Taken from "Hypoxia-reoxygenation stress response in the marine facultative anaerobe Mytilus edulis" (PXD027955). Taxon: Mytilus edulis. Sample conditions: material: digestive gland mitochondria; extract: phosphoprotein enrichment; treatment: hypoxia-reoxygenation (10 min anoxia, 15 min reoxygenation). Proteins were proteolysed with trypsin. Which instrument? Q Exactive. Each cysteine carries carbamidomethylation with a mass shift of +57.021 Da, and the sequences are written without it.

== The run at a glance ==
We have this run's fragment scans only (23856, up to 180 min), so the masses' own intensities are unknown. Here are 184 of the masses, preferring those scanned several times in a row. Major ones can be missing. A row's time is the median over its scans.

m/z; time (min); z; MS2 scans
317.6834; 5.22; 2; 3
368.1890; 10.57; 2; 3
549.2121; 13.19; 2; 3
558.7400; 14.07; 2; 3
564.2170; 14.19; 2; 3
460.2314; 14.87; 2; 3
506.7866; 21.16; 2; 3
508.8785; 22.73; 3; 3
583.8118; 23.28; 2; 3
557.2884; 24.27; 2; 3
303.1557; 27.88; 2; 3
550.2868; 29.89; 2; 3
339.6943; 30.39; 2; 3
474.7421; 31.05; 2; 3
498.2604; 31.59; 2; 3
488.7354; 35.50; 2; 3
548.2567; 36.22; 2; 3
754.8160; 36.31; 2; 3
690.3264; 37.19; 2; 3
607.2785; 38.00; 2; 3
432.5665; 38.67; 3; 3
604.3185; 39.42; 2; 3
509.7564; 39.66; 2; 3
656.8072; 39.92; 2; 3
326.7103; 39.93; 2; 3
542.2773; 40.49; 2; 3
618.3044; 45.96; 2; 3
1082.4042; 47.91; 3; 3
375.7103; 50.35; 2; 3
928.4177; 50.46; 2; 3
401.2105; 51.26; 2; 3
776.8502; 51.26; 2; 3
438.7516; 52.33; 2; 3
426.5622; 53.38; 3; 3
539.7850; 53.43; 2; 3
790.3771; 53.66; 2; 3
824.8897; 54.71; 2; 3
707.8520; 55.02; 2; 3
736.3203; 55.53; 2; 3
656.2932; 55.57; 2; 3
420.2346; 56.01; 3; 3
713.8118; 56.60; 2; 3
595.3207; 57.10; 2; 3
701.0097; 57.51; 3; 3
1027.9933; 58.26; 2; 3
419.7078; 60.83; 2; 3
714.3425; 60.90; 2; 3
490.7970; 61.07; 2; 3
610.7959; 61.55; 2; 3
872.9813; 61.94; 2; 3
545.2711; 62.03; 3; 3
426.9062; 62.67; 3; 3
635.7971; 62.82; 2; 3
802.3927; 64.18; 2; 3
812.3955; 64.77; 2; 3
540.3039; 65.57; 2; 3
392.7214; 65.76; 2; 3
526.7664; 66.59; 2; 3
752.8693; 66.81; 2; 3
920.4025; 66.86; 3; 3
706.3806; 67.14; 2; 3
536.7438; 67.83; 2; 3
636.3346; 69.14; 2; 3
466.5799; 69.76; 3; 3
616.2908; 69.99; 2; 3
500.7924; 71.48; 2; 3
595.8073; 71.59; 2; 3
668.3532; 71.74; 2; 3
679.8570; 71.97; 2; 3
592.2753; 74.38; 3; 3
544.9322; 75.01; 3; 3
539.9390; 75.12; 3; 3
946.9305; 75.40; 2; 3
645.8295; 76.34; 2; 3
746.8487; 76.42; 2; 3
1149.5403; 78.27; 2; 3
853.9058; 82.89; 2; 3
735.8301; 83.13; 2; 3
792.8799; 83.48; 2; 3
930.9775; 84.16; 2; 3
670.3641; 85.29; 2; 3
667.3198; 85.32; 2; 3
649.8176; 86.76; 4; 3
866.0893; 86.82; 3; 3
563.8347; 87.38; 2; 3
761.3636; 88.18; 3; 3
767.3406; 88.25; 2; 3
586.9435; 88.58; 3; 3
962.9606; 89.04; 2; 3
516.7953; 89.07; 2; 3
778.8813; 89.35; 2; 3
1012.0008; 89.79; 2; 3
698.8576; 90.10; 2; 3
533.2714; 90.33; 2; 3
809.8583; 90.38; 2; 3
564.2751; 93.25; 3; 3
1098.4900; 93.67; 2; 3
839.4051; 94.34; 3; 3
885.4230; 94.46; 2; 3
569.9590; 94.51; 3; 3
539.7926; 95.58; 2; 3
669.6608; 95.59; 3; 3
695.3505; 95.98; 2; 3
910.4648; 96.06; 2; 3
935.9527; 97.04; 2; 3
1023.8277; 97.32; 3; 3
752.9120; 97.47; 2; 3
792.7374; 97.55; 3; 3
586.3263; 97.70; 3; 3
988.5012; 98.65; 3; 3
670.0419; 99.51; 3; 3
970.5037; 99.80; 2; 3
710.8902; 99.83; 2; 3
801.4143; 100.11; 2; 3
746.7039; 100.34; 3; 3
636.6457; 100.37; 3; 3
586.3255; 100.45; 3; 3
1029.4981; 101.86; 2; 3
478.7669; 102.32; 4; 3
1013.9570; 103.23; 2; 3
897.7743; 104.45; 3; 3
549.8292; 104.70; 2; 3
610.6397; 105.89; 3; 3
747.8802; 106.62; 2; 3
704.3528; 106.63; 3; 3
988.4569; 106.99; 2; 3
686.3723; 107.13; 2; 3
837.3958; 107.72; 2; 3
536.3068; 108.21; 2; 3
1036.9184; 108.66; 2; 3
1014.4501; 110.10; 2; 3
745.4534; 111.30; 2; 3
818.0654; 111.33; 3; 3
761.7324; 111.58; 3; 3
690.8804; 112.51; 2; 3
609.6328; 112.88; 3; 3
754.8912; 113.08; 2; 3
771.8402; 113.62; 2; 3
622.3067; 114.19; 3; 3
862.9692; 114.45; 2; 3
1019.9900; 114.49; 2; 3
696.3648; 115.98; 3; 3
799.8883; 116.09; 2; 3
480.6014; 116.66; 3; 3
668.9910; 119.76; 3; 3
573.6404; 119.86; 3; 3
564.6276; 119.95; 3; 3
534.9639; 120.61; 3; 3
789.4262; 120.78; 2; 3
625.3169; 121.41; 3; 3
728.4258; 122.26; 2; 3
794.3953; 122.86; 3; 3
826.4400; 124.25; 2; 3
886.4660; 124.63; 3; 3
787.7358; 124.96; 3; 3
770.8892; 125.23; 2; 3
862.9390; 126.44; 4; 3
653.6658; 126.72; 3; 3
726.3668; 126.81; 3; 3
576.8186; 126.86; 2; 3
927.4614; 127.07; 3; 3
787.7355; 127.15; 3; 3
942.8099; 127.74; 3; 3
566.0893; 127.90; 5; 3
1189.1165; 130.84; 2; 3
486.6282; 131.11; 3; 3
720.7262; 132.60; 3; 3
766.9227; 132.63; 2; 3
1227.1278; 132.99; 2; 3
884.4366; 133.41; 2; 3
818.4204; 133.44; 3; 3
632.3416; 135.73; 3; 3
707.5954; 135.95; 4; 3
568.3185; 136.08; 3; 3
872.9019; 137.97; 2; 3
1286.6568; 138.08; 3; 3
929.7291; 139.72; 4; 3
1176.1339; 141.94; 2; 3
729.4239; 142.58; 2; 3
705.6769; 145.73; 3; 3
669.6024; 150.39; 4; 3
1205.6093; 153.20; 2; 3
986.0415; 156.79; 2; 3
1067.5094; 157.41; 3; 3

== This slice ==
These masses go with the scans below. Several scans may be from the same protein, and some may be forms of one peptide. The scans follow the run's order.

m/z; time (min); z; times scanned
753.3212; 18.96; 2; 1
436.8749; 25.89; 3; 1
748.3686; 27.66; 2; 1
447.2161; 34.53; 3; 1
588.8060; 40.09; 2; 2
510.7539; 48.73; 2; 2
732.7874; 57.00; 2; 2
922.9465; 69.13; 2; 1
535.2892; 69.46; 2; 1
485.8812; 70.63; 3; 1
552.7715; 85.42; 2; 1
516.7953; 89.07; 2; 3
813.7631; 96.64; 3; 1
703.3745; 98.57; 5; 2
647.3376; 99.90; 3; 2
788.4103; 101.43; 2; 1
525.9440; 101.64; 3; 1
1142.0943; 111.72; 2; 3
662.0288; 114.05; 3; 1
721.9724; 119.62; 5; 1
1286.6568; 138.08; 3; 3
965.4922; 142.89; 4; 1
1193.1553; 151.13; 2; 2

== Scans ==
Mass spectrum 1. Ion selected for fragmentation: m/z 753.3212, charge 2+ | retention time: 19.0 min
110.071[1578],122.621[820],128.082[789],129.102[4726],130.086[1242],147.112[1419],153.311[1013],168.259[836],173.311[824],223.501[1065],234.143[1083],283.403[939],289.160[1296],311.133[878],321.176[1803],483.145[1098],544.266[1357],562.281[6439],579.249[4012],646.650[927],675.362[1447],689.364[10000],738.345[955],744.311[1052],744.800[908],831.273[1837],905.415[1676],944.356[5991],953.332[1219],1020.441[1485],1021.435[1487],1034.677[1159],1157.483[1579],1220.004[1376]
Marked peaks:
imm. H 110.071
y(1)-H2O 129.102
y(1)-NH3 130.086
y(1) 147.112
y(2) 234.143
y(3) 321.176
int. HDDD 483.145
y(6)-H2O 544.266
y(6) 562.281
y(11)++ 579.249
y(7) 675.362
precursor-H2O++ 744.311
precursor-NH3++ 744.800
b(8) 831.273
y(9) 905.415
b(9) 944.356
y(10) 1020.441
y(10) 13C 1021.435
Leading candidate: SSSSHDDDLPGSSSK
Posterior probability: 0.99
Other possibilities: n/a
Protein: COP9 signalosome complex subunit 3 (MEDL_18929, A0A8S3R702)

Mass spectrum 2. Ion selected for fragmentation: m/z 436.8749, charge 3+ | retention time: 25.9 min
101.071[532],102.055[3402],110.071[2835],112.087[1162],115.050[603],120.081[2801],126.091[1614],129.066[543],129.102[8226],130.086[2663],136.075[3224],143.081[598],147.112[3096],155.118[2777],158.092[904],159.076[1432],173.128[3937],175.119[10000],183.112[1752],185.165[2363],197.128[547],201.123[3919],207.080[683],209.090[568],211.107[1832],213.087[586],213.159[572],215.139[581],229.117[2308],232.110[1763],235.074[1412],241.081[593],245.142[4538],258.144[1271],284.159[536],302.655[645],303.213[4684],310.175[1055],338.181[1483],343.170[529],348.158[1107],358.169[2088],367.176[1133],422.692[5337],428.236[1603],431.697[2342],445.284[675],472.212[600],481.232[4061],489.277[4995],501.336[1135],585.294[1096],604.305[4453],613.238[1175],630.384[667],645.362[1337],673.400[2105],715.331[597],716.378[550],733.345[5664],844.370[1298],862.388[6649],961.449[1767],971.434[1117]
Marked peaks:
imm. E 102.055
imm. R-NH3 112.087
y(1)-NH3 158.092
int. SL-CO 173.128
y(1) 175.119
int. SL-H2O 183.112
int. LV-CO 185.165
int. SL 201.123
a(2) 207.080
int. VE-H2O 211.107
int. LV 213.159
int. VE 229.117
b(2) 235.074
y(4)++ 245.142
int. EK 258.144
b(3)-CH4SO 284.159
y(5)++ 302.655
y(2) 303.213
b(3) 348.158
y(6)-H2O++ 358.169
y(6)++ 367.176
y(7)-H2O++ 422.692
y(7)++ 431.697
y(8)++ 481.232
y(4) 489.277
y(5) 604.305
y(6)-H2O 715.331
y(6) 733.345
y(7)-H2O 844.370
y(7) 862.388
y(8) 961.449
Leading candidate: M[+15.9949]SLVEEDGEKR
Posterior probability: 0.99
Other possibilities: n/a
Protein: Alpha-1,4 glucan phosphorylase (MEDL_3812, A0A8S3PZL0)

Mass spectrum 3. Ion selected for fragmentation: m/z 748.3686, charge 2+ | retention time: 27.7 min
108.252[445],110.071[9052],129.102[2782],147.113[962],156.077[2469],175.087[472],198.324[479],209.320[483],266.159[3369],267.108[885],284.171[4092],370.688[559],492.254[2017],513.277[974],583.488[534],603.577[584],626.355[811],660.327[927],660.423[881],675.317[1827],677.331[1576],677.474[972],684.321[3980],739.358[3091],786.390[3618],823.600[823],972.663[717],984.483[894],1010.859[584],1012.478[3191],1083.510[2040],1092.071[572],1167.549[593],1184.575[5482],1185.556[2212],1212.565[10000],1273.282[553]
Marked peaks:
imm. H 110.071
y(1)-H2O 129.102
y(1) 147.113
y(2)-H2O 266.159
int. EH 267.108
y(2) 284.171
b(4) 513.277
b(5) 626.355
b(11)++ 675.317
precursor-H2O++ 739.358
b(6) 786.390
b(8) 1012.478
a(10) 1184.575
b(10) 1212.565
Leading candidate: RLNELCPEAEHK
Posterior probability: 0.99
Other possibilities: n/a
Protein: NAD-dependent epimerase/dehydratase domain-containing protein (MEDL_32712, A0A8S3SEA7)

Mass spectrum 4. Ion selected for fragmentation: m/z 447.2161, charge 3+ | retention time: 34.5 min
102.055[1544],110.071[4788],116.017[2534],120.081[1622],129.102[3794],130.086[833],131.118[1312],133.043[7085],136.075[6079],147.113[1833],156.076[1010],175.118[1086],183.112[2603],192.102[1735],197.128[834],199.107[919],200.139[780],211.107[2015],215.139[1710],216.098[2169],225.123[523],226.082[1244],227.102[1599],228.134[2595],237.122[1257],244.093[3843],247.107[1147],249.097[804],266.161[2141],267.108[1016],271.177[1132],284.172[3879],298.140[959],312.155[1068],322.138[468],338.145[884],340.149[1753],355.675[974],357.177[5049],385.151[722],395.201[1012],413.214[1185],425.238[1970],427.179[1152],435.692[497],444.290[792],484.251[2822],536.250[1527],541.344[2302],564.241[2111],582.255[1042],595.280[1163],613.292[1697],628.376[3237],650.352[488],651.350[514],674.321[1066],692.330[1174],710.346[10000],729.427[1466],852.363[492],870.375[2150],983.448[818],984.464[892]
Compared with scan 3, the neutral mass is about 156.10 Da lighter. Shared peaks include that scan's y(1) and y(2). Shifted by that mass: that scan's b(4) to 357.177 (b(3) here).
Marked peaks:
imm. E 102.055
imm. H 110.071
y(1)-H2O 129.102
y(1)-NH3 130.086
imm. C(cam) 133.043
y(1) 147.113
int. PE-CO 199.107
a(2) 200.139
b(2)-NH3 211.107
int. NE-CO 216.098
int. NE-H2O 226.082
int. PE 227.102
b(2) 228.134
int. NE 244.093
int. EH-H2O 249.097
y(2)-H2O 266.161
int. EH 267.108
y(2) 284.172
int. PEA 298.140
int. AEH 338.145
b(3)-NH3 340.149
y(6)++ 355.675
b(3) 357.177
y(3)-H2O 395.201
y(3) 413.214
y(7)-NH3++ 427.179
y(7)++ 435.692
y(4) 484.251
int. PEAEH 564.241
y(5)-H2O 595.280
y(5) 613.292
y(6)-H2O 692.330
y(6) 710.346
y(7)-H2O 852.363
y(7) 870.375
Leading candidate: LNELCPEAEHK
Posterior probability: 0.99
Other possibilities: n/a
Protein: NAD-dependent epimerase/dehydratase domain-containing protein (MEDL_32712, A0A8S3SEA7)

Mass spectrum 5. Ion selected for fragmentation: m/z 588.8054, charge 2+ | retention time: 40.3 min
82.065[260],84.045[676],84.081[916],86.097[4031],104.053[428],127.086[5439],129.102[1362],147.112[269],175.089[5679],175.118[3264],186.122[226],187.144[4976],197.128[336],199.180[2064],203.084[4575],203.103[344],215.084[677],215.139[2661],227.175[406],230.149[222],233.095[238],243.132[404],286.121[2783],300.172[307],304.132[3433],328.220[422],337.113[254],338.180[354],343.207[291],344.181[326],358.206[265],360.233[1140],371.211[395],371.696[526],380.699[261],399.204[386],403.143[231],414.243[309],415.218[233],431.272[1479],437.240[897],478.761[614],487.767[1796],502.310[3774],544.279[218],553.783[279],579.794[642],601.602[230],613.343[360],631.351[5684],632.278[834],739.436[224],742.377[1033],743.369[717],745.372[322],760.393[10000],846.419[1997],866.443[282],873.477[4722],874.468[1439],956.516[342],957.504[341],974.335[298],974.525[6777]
Marked peaks:
imm. E-H2O 84.045
imm. K-NH3 84.081
imm. L/I 86.097
imm. M 104.053
a(2) 175.089
y(1) 175.118
int. GK 186.122
int. TL-CO 187.144
int. TL-H2O 197.128
b(2) 203.084
int. MT-H2O 215.084
int. TL 215.139
int. MT 233.095
int. LE 243.132
b(3)-H2O 286.121
b(3) 304.132
y(3)-NH3 343.207
int. TLE 344.181
y(3) 360.233
y(7)-H2O++ 371.696
y(7)++ 380.699
b(4)-H2O 399.204
y(4)-NH3 414.243
y(4) 431.272
y(8)++ 437.240
y(9)-H2O++ 478.761
y(9)++ 487.767
y(5) 502.310
y(10)-H2O++ 544.279
precursor-H2O++ 579.794
y(6)-H2O 613.343
y(6) 631.351
y(7)-H2O 742.377
y(7)-NH3 743.369
y(7) 760.393
y(8) 873.477
y(9)-H2O 956.516
y(9)-NH3 957.504
y(9) 974.525
Leading candidate: AMTLEEAAGKR
Posterior probability: 0.99
Other possibilities: n/a
Protein: NAD-dependent epimerase/dehydratase domain-containing protein (MEDL_32712, A0A8S3SEA7)

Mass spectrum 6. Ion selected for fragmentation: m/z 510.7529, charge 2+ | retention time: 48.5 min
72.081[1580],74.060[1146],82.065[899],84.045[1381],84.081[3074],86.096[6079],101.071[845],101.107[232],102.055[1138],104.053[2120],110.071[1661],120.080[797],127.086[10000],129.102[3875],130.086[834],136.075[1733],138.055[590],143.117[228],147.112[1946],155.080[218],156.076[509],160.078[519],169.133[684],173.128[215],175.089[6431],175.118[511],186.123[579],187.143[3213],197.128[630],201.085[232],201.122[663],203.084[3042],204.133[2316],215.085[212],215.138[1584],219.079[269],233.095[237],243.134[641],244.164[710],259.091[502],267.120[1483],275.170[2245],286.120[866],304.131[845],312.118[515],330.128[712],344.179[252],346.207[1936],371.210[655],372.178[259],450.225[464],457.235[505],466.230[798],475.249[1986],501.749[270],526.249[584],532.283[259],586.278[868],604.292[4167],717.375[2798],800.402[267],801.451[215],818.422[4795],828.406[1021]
Compared with scan 5, this peptide measures about 156.10 Da lighter. Recurring here: scan 5's b(2) and b(3). Moved by the same mass: that scan's y(3) to 204.133 (y(2) here), y(4) to 275.170 (y(3) here), y(5) to 346.207 (y(4) here), y(6) to 475.249 (y(5) here), y(7) to 604.292 (y(6) here).
Marked peaks:
imm. T 74.060
imm. E-H2O 84.045
imm. K-NH3 84.081
imm. L/I 86.096
imm. K 101.107
imm. E 102.055
imm. M 104.053
y(1)-H2O 129.102
y(1)-NH3 130.086
y(1) 147.112
a(2) 175.089
y(2)-H2O 186.123
int. TL-CO 187.143
int. TL-H2O 197.128
int. EA 201.085
b(2) 203.084
y(2) 204.133
int. MT-H2O 215.085
int. TL 215.138
int. MT 233.095
int. LE 243.134
int. EE 259.091
y(3) 275.170
b(3)-H2O 286.120
b(3) 304.131
int. EEA-H2O 312.118
int. EEA 330.128
int. TLE 344.179
y(4) 346.207
y(5)-H2O 457.235
y(9)-H2O++ 466.230
y(5) 475.249
precursor-H2O++ 501.749
y(6)-H2O 586.278
y(6) 604.292
y(7) 717.375
y(8) 818.422
Leading candidate: AMTLEEAAGK
Posterior probability: 0.99
Other possibilities: n/a
Protein: NAD-dependent epimerase/dehydratase domain-containing protein (MEDL_32712, A0A8S3SEA7)

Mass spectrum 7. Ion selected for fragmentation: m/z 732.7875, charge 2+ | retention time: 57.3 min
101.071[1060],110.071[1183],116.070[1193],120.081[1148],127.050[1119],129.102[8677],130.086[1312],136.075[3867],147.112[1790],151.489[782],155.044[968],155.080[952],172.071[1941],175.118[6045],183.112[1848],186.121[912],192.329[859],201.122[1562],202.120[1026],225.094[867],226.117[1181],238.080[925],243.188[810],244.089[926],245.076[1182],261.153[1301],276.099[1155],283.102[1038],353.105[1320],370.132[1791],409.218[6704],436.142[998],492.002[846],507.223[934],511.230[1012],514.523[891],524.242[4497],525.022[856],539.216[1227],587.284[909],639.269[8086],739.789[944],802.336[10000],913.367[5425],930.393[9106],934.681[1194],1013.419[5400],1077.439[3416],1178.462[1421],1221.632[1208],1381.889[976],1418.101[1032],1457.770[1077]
Marked peaks:
imm. Q 101.071
imm. F 120.081
imm. Y 136.075
b(2)-NH3 155.044
b(2) 172.071
y(1) 175.118
int. M[+15.9949]Q 276.099
b(4)-H2O 370.132
y(3) 409.218
y(4)-NH3 507.223
y(4) 524.242
y(8)++ 539.216
y(5) 639.269
y(6) 802.336
y(7)-NH3 913.367
y(7) 930.393
y(8) 1077.439
y(9) 1178.462
Leading candidate: GNDTM[+15.9949]QYDDFSR
Posterior probability: 0.99
Other possibilities: n/a
Protein: Calcium uptake protein 3, mitochondrial (MEDL_36488, A0A8S3SX08)

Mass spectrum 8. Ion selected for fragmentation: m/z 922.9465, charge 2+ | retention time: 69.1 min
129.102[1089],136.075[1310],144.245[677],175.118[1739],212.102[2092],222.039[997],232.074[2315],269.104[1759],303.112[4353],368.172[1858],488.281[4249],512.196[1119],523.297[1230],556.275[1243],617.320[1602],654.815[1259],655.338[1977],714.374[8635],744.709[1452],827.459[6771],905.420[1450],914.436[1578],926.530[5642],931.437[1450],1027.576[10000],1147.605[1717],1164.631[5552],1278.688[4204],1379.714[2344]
Marked peaks:
imm. Y 136.075
y(1) 175.118
b(2) 232.074
b(3) 303.112
y(4) 488.281
y(5) 617.320
y(6) 714.374
y(7) 827.459
precursor-NH3++ 914.436
y(8) 926.530
y(9) 1027.576
y(10)-NH3 1147.605
y(10) 1164.631
y(11) 1278.688
y(12) 1379.714
Leading candidate: ACAYTNHTVLPEALER
Posterior probability: 0.90
Other possibilities: n/a
Protein: Alpha-1,4 glucan phosphorylase (MEDL_3812, A0A8S3PZL0)

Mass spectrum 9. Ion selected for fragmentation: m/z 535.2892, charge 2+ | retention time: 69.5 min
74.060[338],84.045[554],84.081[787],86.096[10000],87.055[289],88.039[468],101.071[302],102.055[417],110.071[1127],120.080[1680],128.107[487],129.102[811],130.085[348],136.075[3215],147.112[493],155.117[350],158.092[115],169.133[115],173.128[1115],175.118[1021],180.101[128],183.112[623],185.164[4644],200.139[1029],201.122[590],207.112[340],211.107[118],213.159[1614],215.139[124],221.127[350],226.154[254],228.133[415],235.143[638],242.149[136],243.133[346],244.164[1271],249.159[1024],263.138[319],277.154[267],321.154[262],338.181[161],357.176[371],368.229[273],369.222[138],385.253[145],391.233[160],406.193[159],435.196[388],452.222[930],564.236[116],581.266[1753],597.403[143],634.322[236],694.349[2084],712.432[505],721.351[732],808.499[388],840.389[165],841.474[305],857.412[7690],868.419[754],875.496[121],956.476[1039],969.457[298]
Marked peaks:
imm. E-H2O 84.045
imm. L/I 86.096
imm. N 87.055
imm. E 102.055
imm. Y 136.075
y(1)-NH3 158.092
y(1) 175.118
a(2) 185.164
b(2) 213.159
int. LE-CO 215.139
int. VY-CO 235.143
int. LE 243.133
int. YL-CO 249.159
int. VY 263.138
int. YL 277.154
y(2)-NH3 321.154
y(2) 338.181
int. LEN 357.176
int. YLE 406.193
y(3)-NH3 435.196
y(3) 452.222
y(4)-NH3 564.236
y(4) 581.266
y(5) 694.349
y(6)-NH3 840.389
y(6) 857.412
y(7) 956.476
Leading candidate: IVYLENYR
Posterior probability: 0.99
Other possibilities: n/a
Protein: Alpha-1,4 glucan phosphorylase (MEDL_3812, A0A8S3PZL0)

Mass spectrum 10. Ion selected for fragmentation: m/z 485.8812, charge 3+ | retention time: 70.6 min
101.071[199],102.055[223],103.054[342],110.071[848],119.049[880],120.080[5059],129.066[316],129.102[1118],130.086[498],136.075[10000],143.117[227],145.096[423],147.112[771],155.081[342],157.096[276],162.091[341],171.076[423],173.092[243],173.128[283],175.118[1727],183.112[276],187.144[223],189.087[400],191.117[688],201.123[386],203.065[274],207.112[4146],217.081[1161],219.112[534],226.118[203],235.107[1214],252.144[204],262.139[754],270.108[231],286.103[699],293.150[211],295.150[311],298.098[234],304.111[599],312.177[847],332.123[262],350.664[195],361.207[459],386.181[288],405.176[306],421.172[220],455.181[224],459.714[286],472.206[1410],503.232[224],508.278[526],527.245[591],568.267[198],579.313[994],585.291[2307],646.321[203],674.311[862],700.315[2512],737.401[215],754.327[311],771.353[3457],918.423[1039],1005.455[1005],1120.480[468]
Marked peaks:
imm. H 110.071
imm. F 120.080
imm. Y 136.075
int. AT-CO 145.096
int. AT-H2O 155.081
int. AT 173.092
y(1) 175.118
int. TD-CO 189.087
int. FA-CO 191.117
int. DS 203.065
a(2) 207.112
int. TD 217.081
int. FA 219.112
b(2) 235.107
int. TDS-H2O 286.103
y(4)++ 293.150
y(2)-NH3 295.150
int. CH 298.098
int. TDS 304.111
y(2) 312.177
y(5)++ 350.664
y(6)++ 386.181
int. DSFA 421.172
y(3)-NH3 455.181
y(7)++ 459.714
y(3) 472.206
y(8)++ 503.232
y(4)-NH3 568.267
y(4) 585.291
y(5) 700.315
y(6)-NH3 754.327
y(6) 771.353
y(7) 918.423
y(8) 1005.455
y(9) 1120.480
Leading candidate: YATDSFADLCHR
Posterior probability: 0.99
Other possibilities: n/a
Protein: COP9 signalosome complex subunit 3 (MEDL_18929, A0A8S3R702)

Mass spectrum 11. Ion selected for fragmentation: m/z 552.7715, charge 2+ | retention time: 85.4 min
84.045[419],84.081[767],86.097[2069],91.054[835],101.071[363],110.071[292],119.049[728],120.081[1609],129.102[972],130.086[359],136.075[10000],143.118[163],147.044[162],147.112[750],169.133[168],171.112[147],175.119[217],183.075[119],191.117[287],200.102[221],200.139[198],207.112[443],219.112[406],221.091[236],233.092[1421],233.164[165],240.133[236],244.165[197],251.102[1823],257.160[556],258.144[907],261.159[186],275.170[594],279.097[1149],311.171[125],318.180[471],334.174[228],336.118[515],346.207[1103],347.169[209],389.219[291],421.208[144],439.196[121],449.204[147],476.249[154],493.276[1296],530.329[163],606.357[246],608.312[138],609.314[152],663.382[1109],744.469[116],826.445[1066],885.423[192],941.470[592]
Marked peaks:
imm. Q-NH3 84.045
imm. K-NH3 84.081
imm. L/I 86.097
imm. Q 101.071
imm. F 120.081
y(1)-H2O 129.102
y(1)-NH3 130.086
imm. Y 136.075
int. GI-CO 143.118
y(1) 147.112
int. GI 171.112
int. FA-CO 191.117
int. AQ 200.102
int. FA 219.112
int. YG 221.091
int. IF-CO 233.164
a(2) 251.102
y(2)-H2O 257.160
y(2)-NH3 258.144
int. IF 261.159
y(2) 275.170
b(2) 279.097
int. GIF 318.180
int. YGI 334.174
int. DYG 336.118
y(3) 346.207
int. FAQ 347.169
int. GIFA 389.219
int. DYGI 449.204
y(4)-NH3 476.249
y(4) 493.276
y(5) 606.357
y(6) 663.382
y(7) 826.445
y(8) 941.470
Leading candidate: YDYGIFAQK
Posterior probability: 0.99
Other possibilities: n/a
Protein: Alpha-1,4 glucan phosphorylase (MEDL_3812, A0A8S3PZL0)

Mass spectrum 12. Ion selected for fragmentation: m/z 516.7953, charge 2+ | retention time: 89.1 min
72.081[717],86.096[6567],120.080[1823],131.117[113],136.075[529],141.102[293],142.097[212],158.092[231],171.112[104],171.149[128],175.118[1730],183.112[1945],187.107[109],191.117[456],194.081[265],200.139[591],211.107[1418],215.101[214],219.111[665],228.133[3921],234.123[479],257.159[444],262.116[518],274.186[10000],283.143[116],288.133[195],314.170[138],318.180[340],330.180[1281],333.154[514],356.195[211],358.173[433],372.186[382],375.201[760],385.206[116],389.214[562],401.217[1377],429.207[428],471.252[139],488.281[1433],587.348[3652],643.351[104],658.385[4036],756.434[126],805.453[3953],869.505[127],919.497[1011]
Marked peaks:
imm. V 72.081
imm. L/I 86.096
imm. F 120.080
y(1)-NH3 158.092
int. AV 171.112
y(1) 175.118
int. VD-CO 187.107
int. FA-CO 191.117
a(2) 200.139
b(2)-NH3 211.107
int. VD 215.101
int. FA 219.111
b(2) 228.133
int. NF-CO 234.123
y(2)-NH3 257.159
int. NF 262.116
y(2) 274.186
int. VVD 314.170
int. FAV 318.180
int. NFA 333.154
b(3)-NH3 358.173
y(3)-NH3 372.186
b(3) 375.201
int. AVVD 385.206
y(3) 389.214
b(4)-NH3 429.207
y(4)-NH3 471.252
y(4) 488.281
y(5) 587.348
y(6) 658.385
y(7) 805.453
y(8) 919.497
Leading candidate: LNFAVVDVR
Posterior probability: 0.99
Other possibilities: n/a
Protein: NAD-dependent epimerase/dehydratase domain-containing protein (MEDL_32712, A0A8S3SEA7)

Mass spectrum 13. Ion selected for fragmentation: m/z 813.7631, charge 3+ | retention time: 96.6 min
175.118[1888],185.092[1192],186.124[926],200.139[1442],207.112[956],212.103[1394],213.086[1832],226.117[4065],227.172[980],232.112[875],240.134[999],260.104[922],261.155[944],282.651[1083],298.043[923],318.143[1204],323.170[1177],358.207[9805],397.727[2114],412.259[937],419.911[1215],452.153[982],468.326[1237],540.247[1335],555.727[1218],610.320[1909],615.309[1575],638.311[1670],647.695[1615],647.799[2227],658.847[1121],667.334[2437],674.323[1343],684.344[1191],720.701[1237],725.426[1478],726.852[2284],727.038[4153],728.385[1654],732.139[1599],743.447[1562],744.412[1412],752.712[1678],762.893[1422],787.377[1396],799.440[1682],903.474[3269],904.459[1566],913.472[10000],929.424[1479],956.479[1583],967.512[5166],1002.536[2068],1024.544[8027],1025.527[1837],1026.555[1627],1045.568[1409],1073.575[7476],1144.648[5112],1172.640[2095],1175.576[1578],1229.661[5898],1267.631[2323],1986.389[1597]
Marked peaks:
int. GPA 226.117
int. PAA 240.134
y(2) 261.155
y(3) 358.207
b(4) 468.326
y(6) 615.309
b(7)-H2O 725.426
y(7) 728.385
b(7) 743.447
y(8) 799.440
b(8) 903.474
y(10) 967.512
b(9) 1002.536
y(11) 1024.544
b(10) 1073.575
a(11) 1144.648
b(11) 1172.640
b(12) 1229.661
y(13) 1267.631
Leading candidate: RVVITSSCVAVGWGPAALAADPNK
Posterior probability: 0.99
Other possibilities: n/a
Protein: NAD-dependent epimerase/dehydratase domain-containing protein (MEDL_32712, A0A8S3SEA7)

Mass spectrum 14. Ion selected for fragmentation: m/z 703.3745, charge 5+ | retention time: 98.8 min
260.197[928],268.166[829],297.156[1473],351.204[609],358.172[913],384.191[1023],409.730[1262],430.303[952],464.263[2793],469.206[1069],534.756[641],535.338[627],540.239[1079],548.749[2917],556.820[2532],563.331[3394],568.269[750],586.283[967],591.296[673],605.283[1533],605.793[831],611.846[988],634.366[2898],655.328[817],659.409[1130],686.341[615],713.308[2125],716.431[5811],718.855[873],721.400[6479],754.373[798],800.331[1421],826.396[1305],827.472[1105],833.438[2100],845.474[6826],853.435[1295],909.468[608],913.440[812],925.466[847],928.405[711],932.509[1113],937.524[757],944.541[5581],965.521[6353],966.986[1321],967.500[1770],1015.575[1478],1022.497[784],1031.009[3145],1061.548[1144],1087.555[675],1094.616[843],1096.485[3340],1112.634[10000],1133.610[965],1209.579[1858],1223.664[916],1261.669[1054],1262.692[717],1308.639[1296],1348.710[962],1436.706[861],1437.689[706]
Marked peaks:
y(2) 260.197
int. PAV 268.166
int. PAQ 297.156
int. GTQA 358.172
int. PAQS 384.191
b(8)++ 409.730
y(4) 430.303
b(4) 464.263
a(5) 535.338
y(11)++ 556.820
b(5) 563.331
y(12)-H2O++ 611.846
b(6) 634.366
y(6) 659.409
int. PKDENE 713.308
y(7) 716.431
b(7) 721.400
y(8) 845.474
b(17)++ 909.468
a(9) 937.524
y(9) 944.541
b(9) 965.521
y(10) 1015.575
b(19)-NH3++ 1022.497
b(19)++ 1031.009
b(20)++ 1087.555
y(11)-H2O 1094.616
y(11) 1112.634
b(11) 1133.610
y(12)-NH3 1223.664
b(12) 1261.669
b(13) 1348.710
Leading candidate: NVIHVASPFPAQSPKDENEIVQPAVEGTQAVLK
Posterior probability: 0.99
Other possibilities: n/a
Protein: NAD-dependent epimerase/dehydratase domain-containing protein (MEDL_32712, A0A8S3SEA7)

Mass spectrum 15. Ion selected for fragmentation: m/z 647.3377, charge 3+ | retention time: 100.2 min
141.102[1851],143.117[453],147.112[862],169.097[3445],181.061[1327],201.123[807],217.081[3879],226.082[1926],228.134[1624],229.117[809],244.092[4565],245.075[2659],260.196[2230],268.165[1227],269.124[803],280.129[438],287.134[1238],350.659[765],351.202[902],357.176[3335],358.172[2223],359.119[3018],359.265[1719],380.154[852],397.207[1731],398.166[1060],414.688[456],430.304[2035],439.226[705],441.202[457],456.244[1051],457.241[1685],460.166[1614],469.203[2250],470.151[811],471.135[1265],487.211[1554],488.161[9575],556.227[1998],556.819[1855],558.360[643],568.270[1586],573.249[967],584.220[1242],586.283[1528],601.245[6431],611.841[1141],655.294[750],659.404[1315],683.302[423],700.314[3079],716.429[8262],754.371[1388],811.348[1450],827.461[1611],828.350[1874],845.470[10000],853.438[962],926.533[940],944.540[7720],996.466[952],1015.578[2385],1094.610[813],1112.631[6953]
Against scan 14, the neutral mass is about 1572.84 Da lighter. Recurring here: scan 14's y(4), y(6), y(7), y(8), y(9), y(10), y(11) and y(11)++.
Marked peaks:
int. PA-CO 141.102
y(1) 147.112
int. PA 169.097
int. VE-CO 201.123
a(2) 217.081
int. EN-H2O 226.082
int. VQ 228.134
int. VE 229.117
int. EN 244.092
b(2) 245.075
y(2) 260.196
int. PAV 268.165
int. GTQ-H2O 269.124
int. GTQ 287.134
int. NEI 357.176
int. GTQA 358.172
b(3) 359.119
y(3) 359.265
int. PAVE 397.207
y(4) 430.304
int. NEIV 456.244
a(4) 460.166
b(4)-H2O 470.151
b(4)-NH3 471.135
b(4) 488.161
y(11)++ 556.819
y(5) 558.360
a(5) 573.249
b(5)-NH3 584.220
b(5) 601.245
y(12)-H2O++ 611.841
y(6) 659.404
b(6) 700.314
y(7) 716.429
b(7)-NH3 811.348
y(8)-H2O 827.461
y(8) 845.470
y(9)-H2O 926.533
y(9) 944.540
b(9) 996.466
y(10) 1015.578
y(11)-H2O 1094.610
y(11) 1112.631
Leading candidate: DENEIVQPAVEGTQAVLK
Posterior probability: 0.99
Other possibilities: n/a
Protein: NAD-dependent epimerase/dehydratase domain-containing protein (MEDL_32712, A0A8S3SEA7)

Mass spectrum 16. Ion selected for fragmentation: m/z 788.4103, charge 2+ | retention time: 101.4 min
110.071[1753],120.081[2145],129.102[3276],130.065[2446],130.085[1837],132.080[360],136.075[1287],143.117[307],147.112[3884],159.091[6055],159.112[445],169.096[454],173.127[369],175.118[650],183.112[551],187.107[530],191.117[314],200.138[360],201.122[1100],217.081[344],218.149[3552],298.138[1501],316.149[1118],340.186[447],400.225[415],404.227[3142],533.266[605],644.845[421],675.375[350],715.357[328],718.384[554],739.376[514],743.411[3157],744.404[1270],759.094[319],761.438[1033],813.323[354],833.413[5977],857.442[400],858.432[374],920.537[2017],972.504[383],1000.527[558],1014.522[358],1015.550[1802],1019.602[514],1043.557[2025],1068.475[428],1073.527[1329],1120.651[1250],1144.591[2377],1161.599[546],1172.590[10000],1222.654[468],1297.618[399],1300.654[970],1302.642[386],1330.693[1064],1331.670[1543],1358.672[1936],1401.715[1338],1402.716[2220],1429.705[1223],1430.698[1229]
Marked peaks:
imm. F 120.081
y(1)-H2O 129.102
y(1)-NH3 130.085
y(1) 147.112
imm. W 159.091
a(2) 159.112
b(2)-H2O 169.096
b(2) 187.107
y(2)-H2O 200.138
y(2)-NH3 201.122
int. SE 217.081
y(2) 218.149
b(3)-H2O 298.138
b(3) 316.149
int. PLE 340.186
y(3) 404.227
y(4) 533.266
b(12)++ 715.357
b(6) 718.384
y(6) 743.411
b(7) 833.413
y(7) 858.432
a(9) 1015.550
b(9) 1043.557
a(10) 1144.591
y(9) 1161.599
b(10) 1172.590
b(11) 1358.672
a(12) 1401.715
a(12) 13C 1402.716
b(12) 1429.705
b(12) 13C 1430.698
Leading candidate: VSEVFRDPLEWAK
Posterior probability: 0.99
Other possibilities: n/a
Protein: Alpha-1,4 glucan phosphorylase (MEDL_3812, A0A8S3PZL0)

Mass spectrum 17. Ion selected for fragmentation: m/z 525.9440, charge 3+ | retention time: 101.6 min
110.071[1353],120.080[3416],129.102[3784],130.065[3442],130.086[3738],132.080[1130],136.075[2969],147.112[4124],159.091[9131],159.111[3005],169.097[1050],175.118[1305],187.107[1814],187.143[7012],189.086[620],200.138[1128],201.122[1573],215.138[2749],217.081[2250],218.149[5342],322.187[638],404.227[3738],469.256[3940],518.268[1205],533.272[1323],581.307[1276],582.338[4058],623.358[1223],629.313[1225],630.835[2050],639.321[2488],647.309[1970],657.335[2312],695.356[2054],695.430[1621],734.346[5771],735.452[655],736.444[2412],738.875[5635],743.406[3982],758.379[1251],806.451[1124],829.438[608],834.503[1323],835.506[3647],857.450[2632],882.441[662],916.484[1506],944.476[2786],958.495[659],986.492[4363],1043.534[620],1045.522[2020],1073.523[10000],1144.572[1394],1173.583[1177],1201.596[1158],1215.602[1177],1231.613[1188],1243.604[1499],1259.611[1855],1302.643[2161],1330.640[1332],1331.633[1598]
Same neutral mass as scan 16, in a different charge state and at about the same time. The peaks in common include scan 16's b(2), y(1), y(2), y(3), y(4) and y(6).
Marked peaks:
imm. F 120.080
y(1)-H2O 129.102
y(1)-NH3 130.086
y(1) 147.112
imm. W 159.091
a(2) 159.111
b(2)-H2O 169.097
b(2) 187.107
y(2)-H2O 200.138
y(2)-NH3 201.122
y(2) 218.149
y(3) 404.227
int. VFRD 518.268
y(4) 533.272
y(9)++ 581.307
y(10)++ 630.835
y(11)++ 695.356
y(12)++ 738.875
y(6) 743.406
y(9)-NH3 1144.572
Leading candidate: VSEVFRDPLEWAK
Posterior probability: 0.99
Other possibilities: n/a
Protein: Alpha-1,4 glucan phosphorylase (MEDL_3812, A0A8S3PZL0)

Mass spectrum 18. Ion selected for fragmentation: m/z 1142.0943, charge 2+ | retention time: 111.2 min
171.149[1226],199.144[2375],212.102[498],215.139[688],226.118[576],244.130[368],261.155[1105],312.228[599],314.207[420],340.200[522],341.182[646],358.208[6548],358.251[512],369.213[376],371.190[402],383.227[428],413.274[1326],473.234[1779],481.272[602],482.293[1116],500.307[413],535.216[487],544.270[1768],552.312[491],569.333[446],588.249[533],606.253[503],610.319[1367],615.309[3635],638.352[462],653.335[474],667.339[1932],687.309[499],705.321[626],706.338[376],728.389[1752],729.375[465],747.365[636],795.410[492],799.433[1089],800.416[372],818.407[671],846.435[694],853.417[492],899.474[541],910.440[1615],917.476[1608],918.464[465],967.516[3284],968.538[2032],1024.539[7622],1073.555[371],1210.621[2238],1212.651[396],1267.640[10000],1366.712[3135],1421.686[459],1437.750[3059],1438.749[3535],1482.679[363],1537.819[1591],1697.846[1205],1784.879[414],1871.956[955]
Compared with scan 13, this peptide measures about 156.09 Da lighter. Recurring here: scan 13's y(2), y(3), y(6), y(7), y(8), y(10), y(11) and y(13). Moved by the same mass: scan 13's b(4) to 312.228 (b(3) here), b(8) to 747.365 (b(7) here), b(9) to 846.435 (b(8) here), b(10) to 917.476 (b(9) here), b(12) to 1073.555 (b(11) here).
Marked peaks:
a(2) 171.149
b(2) 199.144
int. PN 212.102
int. IT 215.139
int. GPA 226.118
y(2)-NH3 244.130
y(2) 261.155
b(3) 312.228
int. VIT 314.207
y(3)-H2O 340.200
y(3)-NH3 341.182
y(3) 358.208
int. LAAD 371.190
b(4) 413.274
y(4) 473.234
b(5)-H2O 482.293
b(5) 500.307
y(5) 544.270
b(6)-H2O 569.333
y(6) 615.309
y(7) 728.389
b(7) 747.365
y(8) 799.433
b(8) 846.435
b(9)-H2O 899.474
b(9) 917.476
y(10) 967.516
y(11) 1024.539
b(11) 1073.555
y(12) 1210.621
y(13) 1267.640
y(14) 1366.712
y(15) 1437.750
y(15) 13C 1438.749
Leading candidate: VVITSSCVAVGWGPAALAADPNK
Posterior probability: 0.99
Other possibilities: n/a
Protein: NAD-dependent epimerase/dehydratase domain-containing protein (MEDL_32712, A0A8S3SEA7)

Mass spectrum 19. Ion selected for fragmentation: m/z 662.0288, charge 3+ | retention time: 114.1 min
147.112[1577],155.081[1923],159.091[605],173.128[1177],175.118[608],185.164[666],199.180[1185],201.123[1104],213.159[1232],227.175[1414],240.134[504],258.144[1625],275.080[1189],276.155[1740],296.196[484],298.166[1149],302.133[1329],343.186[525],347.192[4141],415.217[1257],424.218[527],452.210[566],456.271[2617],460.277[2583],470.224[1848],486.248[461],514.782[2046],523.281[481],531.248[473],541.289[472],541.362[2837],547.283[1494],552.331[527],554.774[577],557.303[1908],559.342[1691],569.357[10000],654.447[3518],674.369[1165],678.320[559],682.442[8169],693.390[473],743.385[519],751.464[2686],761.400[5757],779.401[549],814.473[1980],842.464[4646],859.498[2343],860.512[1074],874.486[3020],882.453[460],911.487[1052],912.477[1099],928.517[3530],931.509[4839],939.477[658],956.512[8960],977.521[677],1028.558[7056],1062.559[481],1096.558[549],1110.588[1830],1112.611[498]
Marked peaks:
y(1) 147.112
int. PG 155.081
imm. W 159.091
int. LS-CO 173.128
int. VI-CO 185.164
int. LL-CO 199.180
int. LS 201.123
int. VI 213.159
int. LL 227.175
y(2)-H2O 258.144
int. CN 275.080
y(2) 276.155
int. SDV 302.133
b(2) 343.186
y(3) 347.192
int. LSDV 415.217
b(3) 456.271
y(4) 460.277
int. PGLSD 470.224
y(10)++ 514.782
a(4) 541.362
b(9)-NH3++ 547.283
b(4)-NH3 552.331
y(5) 559.342
b(4) 569.357
a(5) 654.447
y(6) 674.369
b(5) 682.442
y(7)-H2O 743.385
y(7) 761.400
a(6) 814.473
b(6) 842.464
y(8) 874.486
a(7) 928.517
y(9) 931.509
b(7)-NH3 939.477
b(7) 956.512
y(10) 1028.558
b(9) 1110.588
Leading candidate: RWLLLCNPGLSDVIAEK
Posterior probability: 0.99
Other possibilities: n/a
Protein: Alpha-1,4 glucan phosphorylase (MEDL_3812, A0A8S3PZL0)

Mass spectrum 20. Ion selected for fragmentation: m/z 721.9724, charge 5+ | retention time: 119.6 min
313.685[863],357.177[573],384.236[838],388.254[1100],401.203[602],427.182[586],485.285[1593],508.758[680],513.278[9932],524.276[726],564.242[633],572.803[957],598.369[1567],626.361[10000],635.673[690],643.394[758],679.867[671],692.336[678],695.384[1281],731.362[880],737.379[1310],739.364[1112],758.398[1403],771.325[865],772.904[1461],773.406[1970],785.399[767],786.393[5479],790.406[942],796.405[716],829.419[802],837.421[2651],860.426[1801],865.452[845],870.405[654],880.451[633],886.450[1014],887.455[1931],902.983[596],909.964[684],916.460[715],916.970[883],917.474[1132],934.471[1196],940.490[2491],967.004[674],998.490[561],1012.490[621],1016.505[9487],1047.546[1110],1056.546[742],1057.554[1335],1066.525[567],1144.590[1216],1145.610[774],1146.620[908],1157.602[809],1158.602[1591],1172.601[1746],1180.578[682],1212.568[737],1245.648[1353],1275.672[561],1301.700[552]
Marked peaks:
b(5)++ 313.685
int. LNE 357.177
b(3) 384.236
y(4) 388.254
int. ADLT 401.203
int. PEAE 427.182
a(4) 485.285
y(9)++ 508.758
b(4) 513.278
int. PEAEH 564.242
y(10)++ 572.803
a(5) 598.369
b(5) 626.361
y(12)++ 679.867
int. PEAEHK 692.336
y(13)++ 737.379
b(12)++ 739.364
a(6) 758.398
y(14)++ 772.904
y(14)++ 13C 773.406
b(6) 786.393
y(7) 790.406
y(15)++ 837.421
b(14)++ 860.426
b(15)++ 916.970
b(15)++ 13C 917.474
y(25)+++ 940.490
y(9)-H2O 998.490
b(8) 1012.490
y(9) 1016.505
y(10) 1144.590
b(10) 1212.568
y(11) 1245.648
Leading candidate: RLNELCPEAEHKLEIVEADLTKPESWEAAVK at M+1
Posterior probability: 0.99
Other possibilities: n/a
Protein: NAD-dependent epimerase/dehydratase domain-containing protein (MEDL_32712, A0A8S3SEA7)

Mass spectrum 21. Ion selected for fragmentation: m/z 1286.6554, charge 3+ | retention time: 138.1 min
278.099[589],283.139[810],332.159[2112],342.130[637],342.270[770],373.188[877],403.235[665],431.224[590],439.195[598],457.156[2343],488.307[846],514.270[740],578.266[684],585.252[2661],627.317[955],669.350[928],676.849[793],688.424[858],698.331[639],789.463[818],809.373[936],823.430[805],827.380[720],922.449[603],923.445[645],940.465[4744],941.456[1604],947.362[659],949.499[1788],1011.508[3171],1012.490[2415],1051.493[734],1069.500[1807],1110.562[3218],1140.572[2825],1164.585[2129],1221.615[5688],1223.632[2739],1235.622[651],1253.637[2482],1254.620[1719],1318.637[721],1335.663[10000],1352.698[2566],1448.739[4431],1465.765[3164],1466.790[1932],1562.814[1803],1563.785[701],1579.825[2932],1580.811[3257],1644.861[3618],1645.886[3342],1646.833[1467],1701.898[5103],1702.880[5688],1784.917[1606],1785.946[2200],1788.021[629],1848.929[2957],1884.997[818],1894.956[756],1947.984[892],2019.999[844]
Marked peaks:
int. NPA 283.139
int. PAY 332.159
int. PDE 342.130
int. PDED 457.156
y(4) 488.307
int. PAYVM[+15.9949] 578.266
int. PDEDK 585.252
b(11)++ 627.317
b(12)++ 676.849
y(6) 688.424
int. PDEDKI 698.331
y(7) 789.463
b(7)-H2O 809.373
b(7) 827.380
b(8)-H2O 922.449
b(8)-NH3 923.445
b(8) 940.465
y(8) 949.499
b(9)-H2O 1051.493
b(9) 1069.500
y(10) 1164.585
y(11) 1221.615
b(11)-H2O 1235.622
b(11) 1253.637
y(12)-NH3 1318.637
y(12) 1335.663
b(12) 1352.698
y(13) 1448.739
b(13) 1465.765
b(14)-NH3 1562.814
b(14) 1579.825
y(15) 1644.861
y(16) 1701.898
y(17)-CH4SO 1784.917
y(17) 1848.929
y(18) 1947.984
Leading candidate: ELPDEDKIELAVINPAYVM[+15.9949]GPVINGSQCTSLEIVK
Posterior probability: 0.99
Other possibilities: n/a
Protein: NAD-dependent epimerase/dehydratase domain-containing protein (MEDL_32712, A0A8S3SEA7)

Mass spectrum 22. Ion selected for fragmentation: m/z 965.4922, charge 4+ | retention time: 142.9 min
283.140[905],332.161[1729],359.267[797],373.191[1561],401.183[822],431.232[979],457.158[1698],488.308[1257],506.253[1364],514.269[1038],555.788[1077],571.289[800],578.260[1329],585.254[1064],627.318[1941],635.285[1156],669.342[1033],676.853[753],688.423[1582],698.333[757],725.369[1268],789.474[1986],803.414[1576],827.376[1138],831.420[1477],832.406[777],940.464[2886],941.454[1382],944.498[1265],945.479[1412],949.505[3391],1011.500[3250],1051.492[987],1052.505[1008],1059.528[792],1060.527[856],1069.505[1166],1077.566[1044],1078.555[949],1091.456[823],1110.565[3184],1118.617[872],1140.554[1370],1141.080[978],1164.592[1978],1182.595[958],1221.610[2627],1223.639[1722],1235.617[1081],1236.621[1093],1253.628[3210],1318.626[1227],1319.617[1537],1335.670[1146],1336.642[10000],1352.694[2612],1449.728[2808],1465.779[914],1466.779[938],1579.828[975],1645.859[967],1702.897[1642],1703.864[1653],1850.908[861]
Against scan 21, the neutral mass is about 1.00 Da heavier. Shared peaks include scan 21's b(13), b(14), y(4), y(6), y(7), y(8), y(10) and y(11). Shifted by that mass: scan 21's y(12) to 1336.642, y(13) to 1449.728, y(15) to 1645.859.
Marked peaks:
int. NPA 283.140
int. PAY 332.161
y(3) 359.267
int. VM[+15.9949]GP 401.183
int. PAYV 431.232
int. PDED 457.158
y(4) 488.308
int. PDEDK 585.254
b(11)++ 627.318
int. PAYVM[+15.9949]G 635.285
b(12)++ 676.853
y(6) 688.423
int. PDEDKI 698.333
y(13)++ 725.369
y(7) 789.474
b(7) 827.376
b(8) 940.464
y(8) 949.505
b(9)-H2O 1051.492
b(9)-H2O 13C 1052.505
y(9)-NH3 1060.527
b(9) 1069.505
y(9) 1077.566
y(21)++ 1140.554
y(10) 1164.592
b(10) 1182.595
y(11) 1221.610
b(11)-H2O 1235.617
b(11)-H2O 13C 1236.621
b(11) 1253.628
y(12)-H2O 1318.626
y(12)-NH3 1319.617
b(12)-NH3 1335.670
y(12) 1336.642
b(12) 1352.694
y(13) 1449.728
b(13) 1465.779
b(13) 13C 1466.779
b(14) 1579.828
y(15) 1645.859
Leading candidate: ELPDEDKIELAVINPAYVM[+15.9949]GPVIN[+0.9840]GSQCTSLEIVK
Posterior probability: 0.95
Other possibilities: n/a
Protein: NAD-dependent epimerase/dehydratase domain-containing protein (MEDL_32712, A0A8S3SEA7)

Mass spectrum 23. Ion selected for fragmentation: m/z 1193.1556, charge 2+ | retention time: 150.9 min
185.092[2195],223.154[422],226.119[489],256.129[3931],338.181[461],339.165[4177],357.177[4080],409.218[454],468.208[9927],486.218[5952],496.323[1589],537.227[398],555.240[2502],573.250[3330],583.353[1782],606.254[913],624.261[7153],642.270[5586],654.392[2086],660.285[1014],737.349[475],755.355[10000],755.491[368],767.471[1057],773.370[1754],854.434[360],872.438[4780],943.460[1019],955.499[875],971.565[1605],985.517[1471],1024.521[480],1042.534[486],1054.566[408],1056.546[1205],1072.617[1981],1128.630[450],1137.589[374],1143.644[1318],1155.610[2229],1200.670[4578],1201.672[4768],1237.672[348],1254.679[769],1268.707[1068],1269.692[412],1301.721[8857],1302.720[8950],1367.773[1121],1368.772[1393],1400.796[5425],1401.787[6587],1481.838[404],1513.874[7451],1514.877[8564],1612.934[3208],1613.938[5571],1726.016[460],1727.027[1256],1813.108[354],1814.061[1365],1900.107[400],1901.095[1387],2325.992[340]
Marked peaks:
b(2) 185.092
b(3) 256.129
int. SHI 338.181
b(4)-H2O 339.165
b(4) 357.177
int. IASH 409.218
b(5)-H2O 468.208
b(5) 486.218
y(4) 496.323
b(6)-H2O 555.240
b(6) 573.250
y(5) 583.353
b(7)-H2O 642.270
y(6) 654.392
b(7) 660.285
b(8)-H2O 755.355
y(7) 767.471
b(8) 773.370
b(9) 872.438
y(9) 971.565
b(10) 985.517
y(10) 1072.617
y(11) 1143.644
y(12) 1200.670
y(12) 13C 1201.672
y(13) 1301.721
y(13) 13C 1302.720
y(14) 1400.796
y(14) 13C 1401.787
y(15) 1513.874
y(15) 13C 1514.877
y(16) 1612.934
y(16) 13C 1613.938
y(17) 1726.016
y(19) 1900.107
Leading candidate: [+42.0106]-AAATESSLVLVTGATGFIASHIVK
Posterior probability: 0.99
Other possibilities: n/a
Protein: NAD-dependent epimerase/dehydratase domain-containing protein (MEDL_32712, A0A8S3SEA7)

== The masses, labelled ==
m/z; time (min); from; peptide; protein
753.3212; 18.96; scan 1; SSSSHDDDLPGSSSK; COP9 signalosome complex subunit 3 (A0A8S3R702)
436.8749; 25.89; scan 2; M[+15.9949]SLVEEDGEKR; Alpha-1,4 glucan phosphorylase (A0A8S3PZL0)
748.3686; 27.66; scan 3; RLNELCPEAEHK; NAD-dependent epimerase/dehydratase domain-containing protein (A0A8S3SEA7)
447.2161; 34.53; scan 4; LNELCPEAEHK; NAD-dependent epimerase/dehydratase domain-containing protein (A0A8S3SEA7)
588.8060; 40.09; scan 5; AMTLEEAAGKR; NAD-dependent epimerase/dehydratase domain-containing protein (A0A8S3SEA7)
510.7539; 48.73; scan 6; AMTLEEAAGK; NAD-dependent epimerase/dehydratase domain-containing protein (A0A8S3SEA7)
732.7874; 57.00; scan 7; GNDTM[+15.9949]QYDDFSR; Calcium uptake protein 3, mitochondrial (A0A8S3SX08)
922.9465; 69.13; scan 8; ACAYTNHTVLPEALER; Alpha-1,4 glucan phosphorylase (A0A8S3PZL0)
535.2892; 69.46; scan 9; IVYLENYR; Alpha-1,4 glucan phosphorylase (A0A8S3PZL0)
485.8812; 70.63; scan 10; YATDSFADLCHR; COP9 signalosome complex subunit 3 (A0A8S3R702)
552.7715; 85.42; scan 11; YDYGIFAQK; Alpha-1,4 glucan phosphorylase (A0A8S3PZL0)
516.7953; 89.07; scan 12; LNFAVVDVR; NAD-dependent epimerase/dehydratase domain-containing protein (A0A8S3SEA7)
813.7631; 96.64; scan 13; RVVITSSCVAVGWGPAALAADPNK; NAD-dependent epimerase/dehydratase domain-containing protein (A0A8S3SEA7)
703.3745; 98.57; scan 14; NVIHVASPFPAQSPKDENEIVQPAVEGTQAVLK; NAD-dependent epimerase/dehydratase domain-containing protein (A0A8S3SEA7)
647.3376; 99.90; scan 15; DENEIVQPAVEGTQAVLK; NAD-dependent epimerase/dehydratase domain-containing protein (A0A8S3SEA7)
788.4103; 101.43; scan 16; VSEVFRDPLEWAK; Alpha-1,4 glucan phosphorylase (A0A8S3PZL0)
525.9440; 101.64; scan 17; VSEVFRDPLEWAK; Alpha-1,4 glucan phosphorylase (A0A8S3PZL0)
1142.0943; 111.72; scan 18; VVITSSCVAVGWGPAALAADPNK; NAD-dependent epimerase/dehydratase domain-containing protein (A0A8S3SEA7)
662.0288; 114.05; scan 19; RWLLLCNPGLSDVIAEK; Alpha-1,4 glucan phosphorylase (A0A8S3PZL0)
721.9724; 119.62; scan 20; RLNELCPEAEHKLEIVEADLTKPESWEAAVK at M+1; NAD-dependent epimerase/dehydratase domain-containing protein (A0A8S3SEA7)
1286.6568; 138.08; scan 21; ELPDEDKIELAVINPAYVM[+15.9949]GPVINGSQCTSLEIVK; NAD-dependent epimerase/dehydratase domain-containing protein (A0A8S3SEA7)
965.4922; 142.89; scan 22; ELPDEDKIELAVINPAYVM[+15.9949]GPVIN[+0.9840]GSQCTSLEIVK; NAD-dependent epimerase/dehydratase domain-containing protein (A0A8S3SEA7)
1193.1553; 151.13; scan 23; [+42.0106]-AAATESSLVLVTGATGFIASHIVK; NAD-dependent epimerase/dehydratase domain-containing protein (A0A8S3SEA7)

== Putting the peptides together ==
- Scans 1 and 10: 2 peptides of COP9 signalosome complex subunit 3 (MEDL_18929, A0A8S3R702). These scans cover residues 331-342 and 643-657 of its 661 residues.
- Scans 2, 8, 9, 11, 16, 17 and 19: 6 peptides of Alpha-1,4 glucan phosphorylase (MEDL_3812, A0A8S3PZL0). These scans cover residues 163-171, 362-377, 419-429, 481-497, 633-640 and 778-790 of its 844 residues.
- Scans 3, 4, 5, 6, 12, 13, 14, 15, 18, 20, 21, 22 and 23: 12 peptides of NAD-dependent epimerase/dehydratase domain-containing protein (MEDL_32712, A0A8S3SEA7). These scans cover residues 2-25, 49-79, 83-115, 125-148, 181-215, 228-236 and 245-255 of its 450 residues.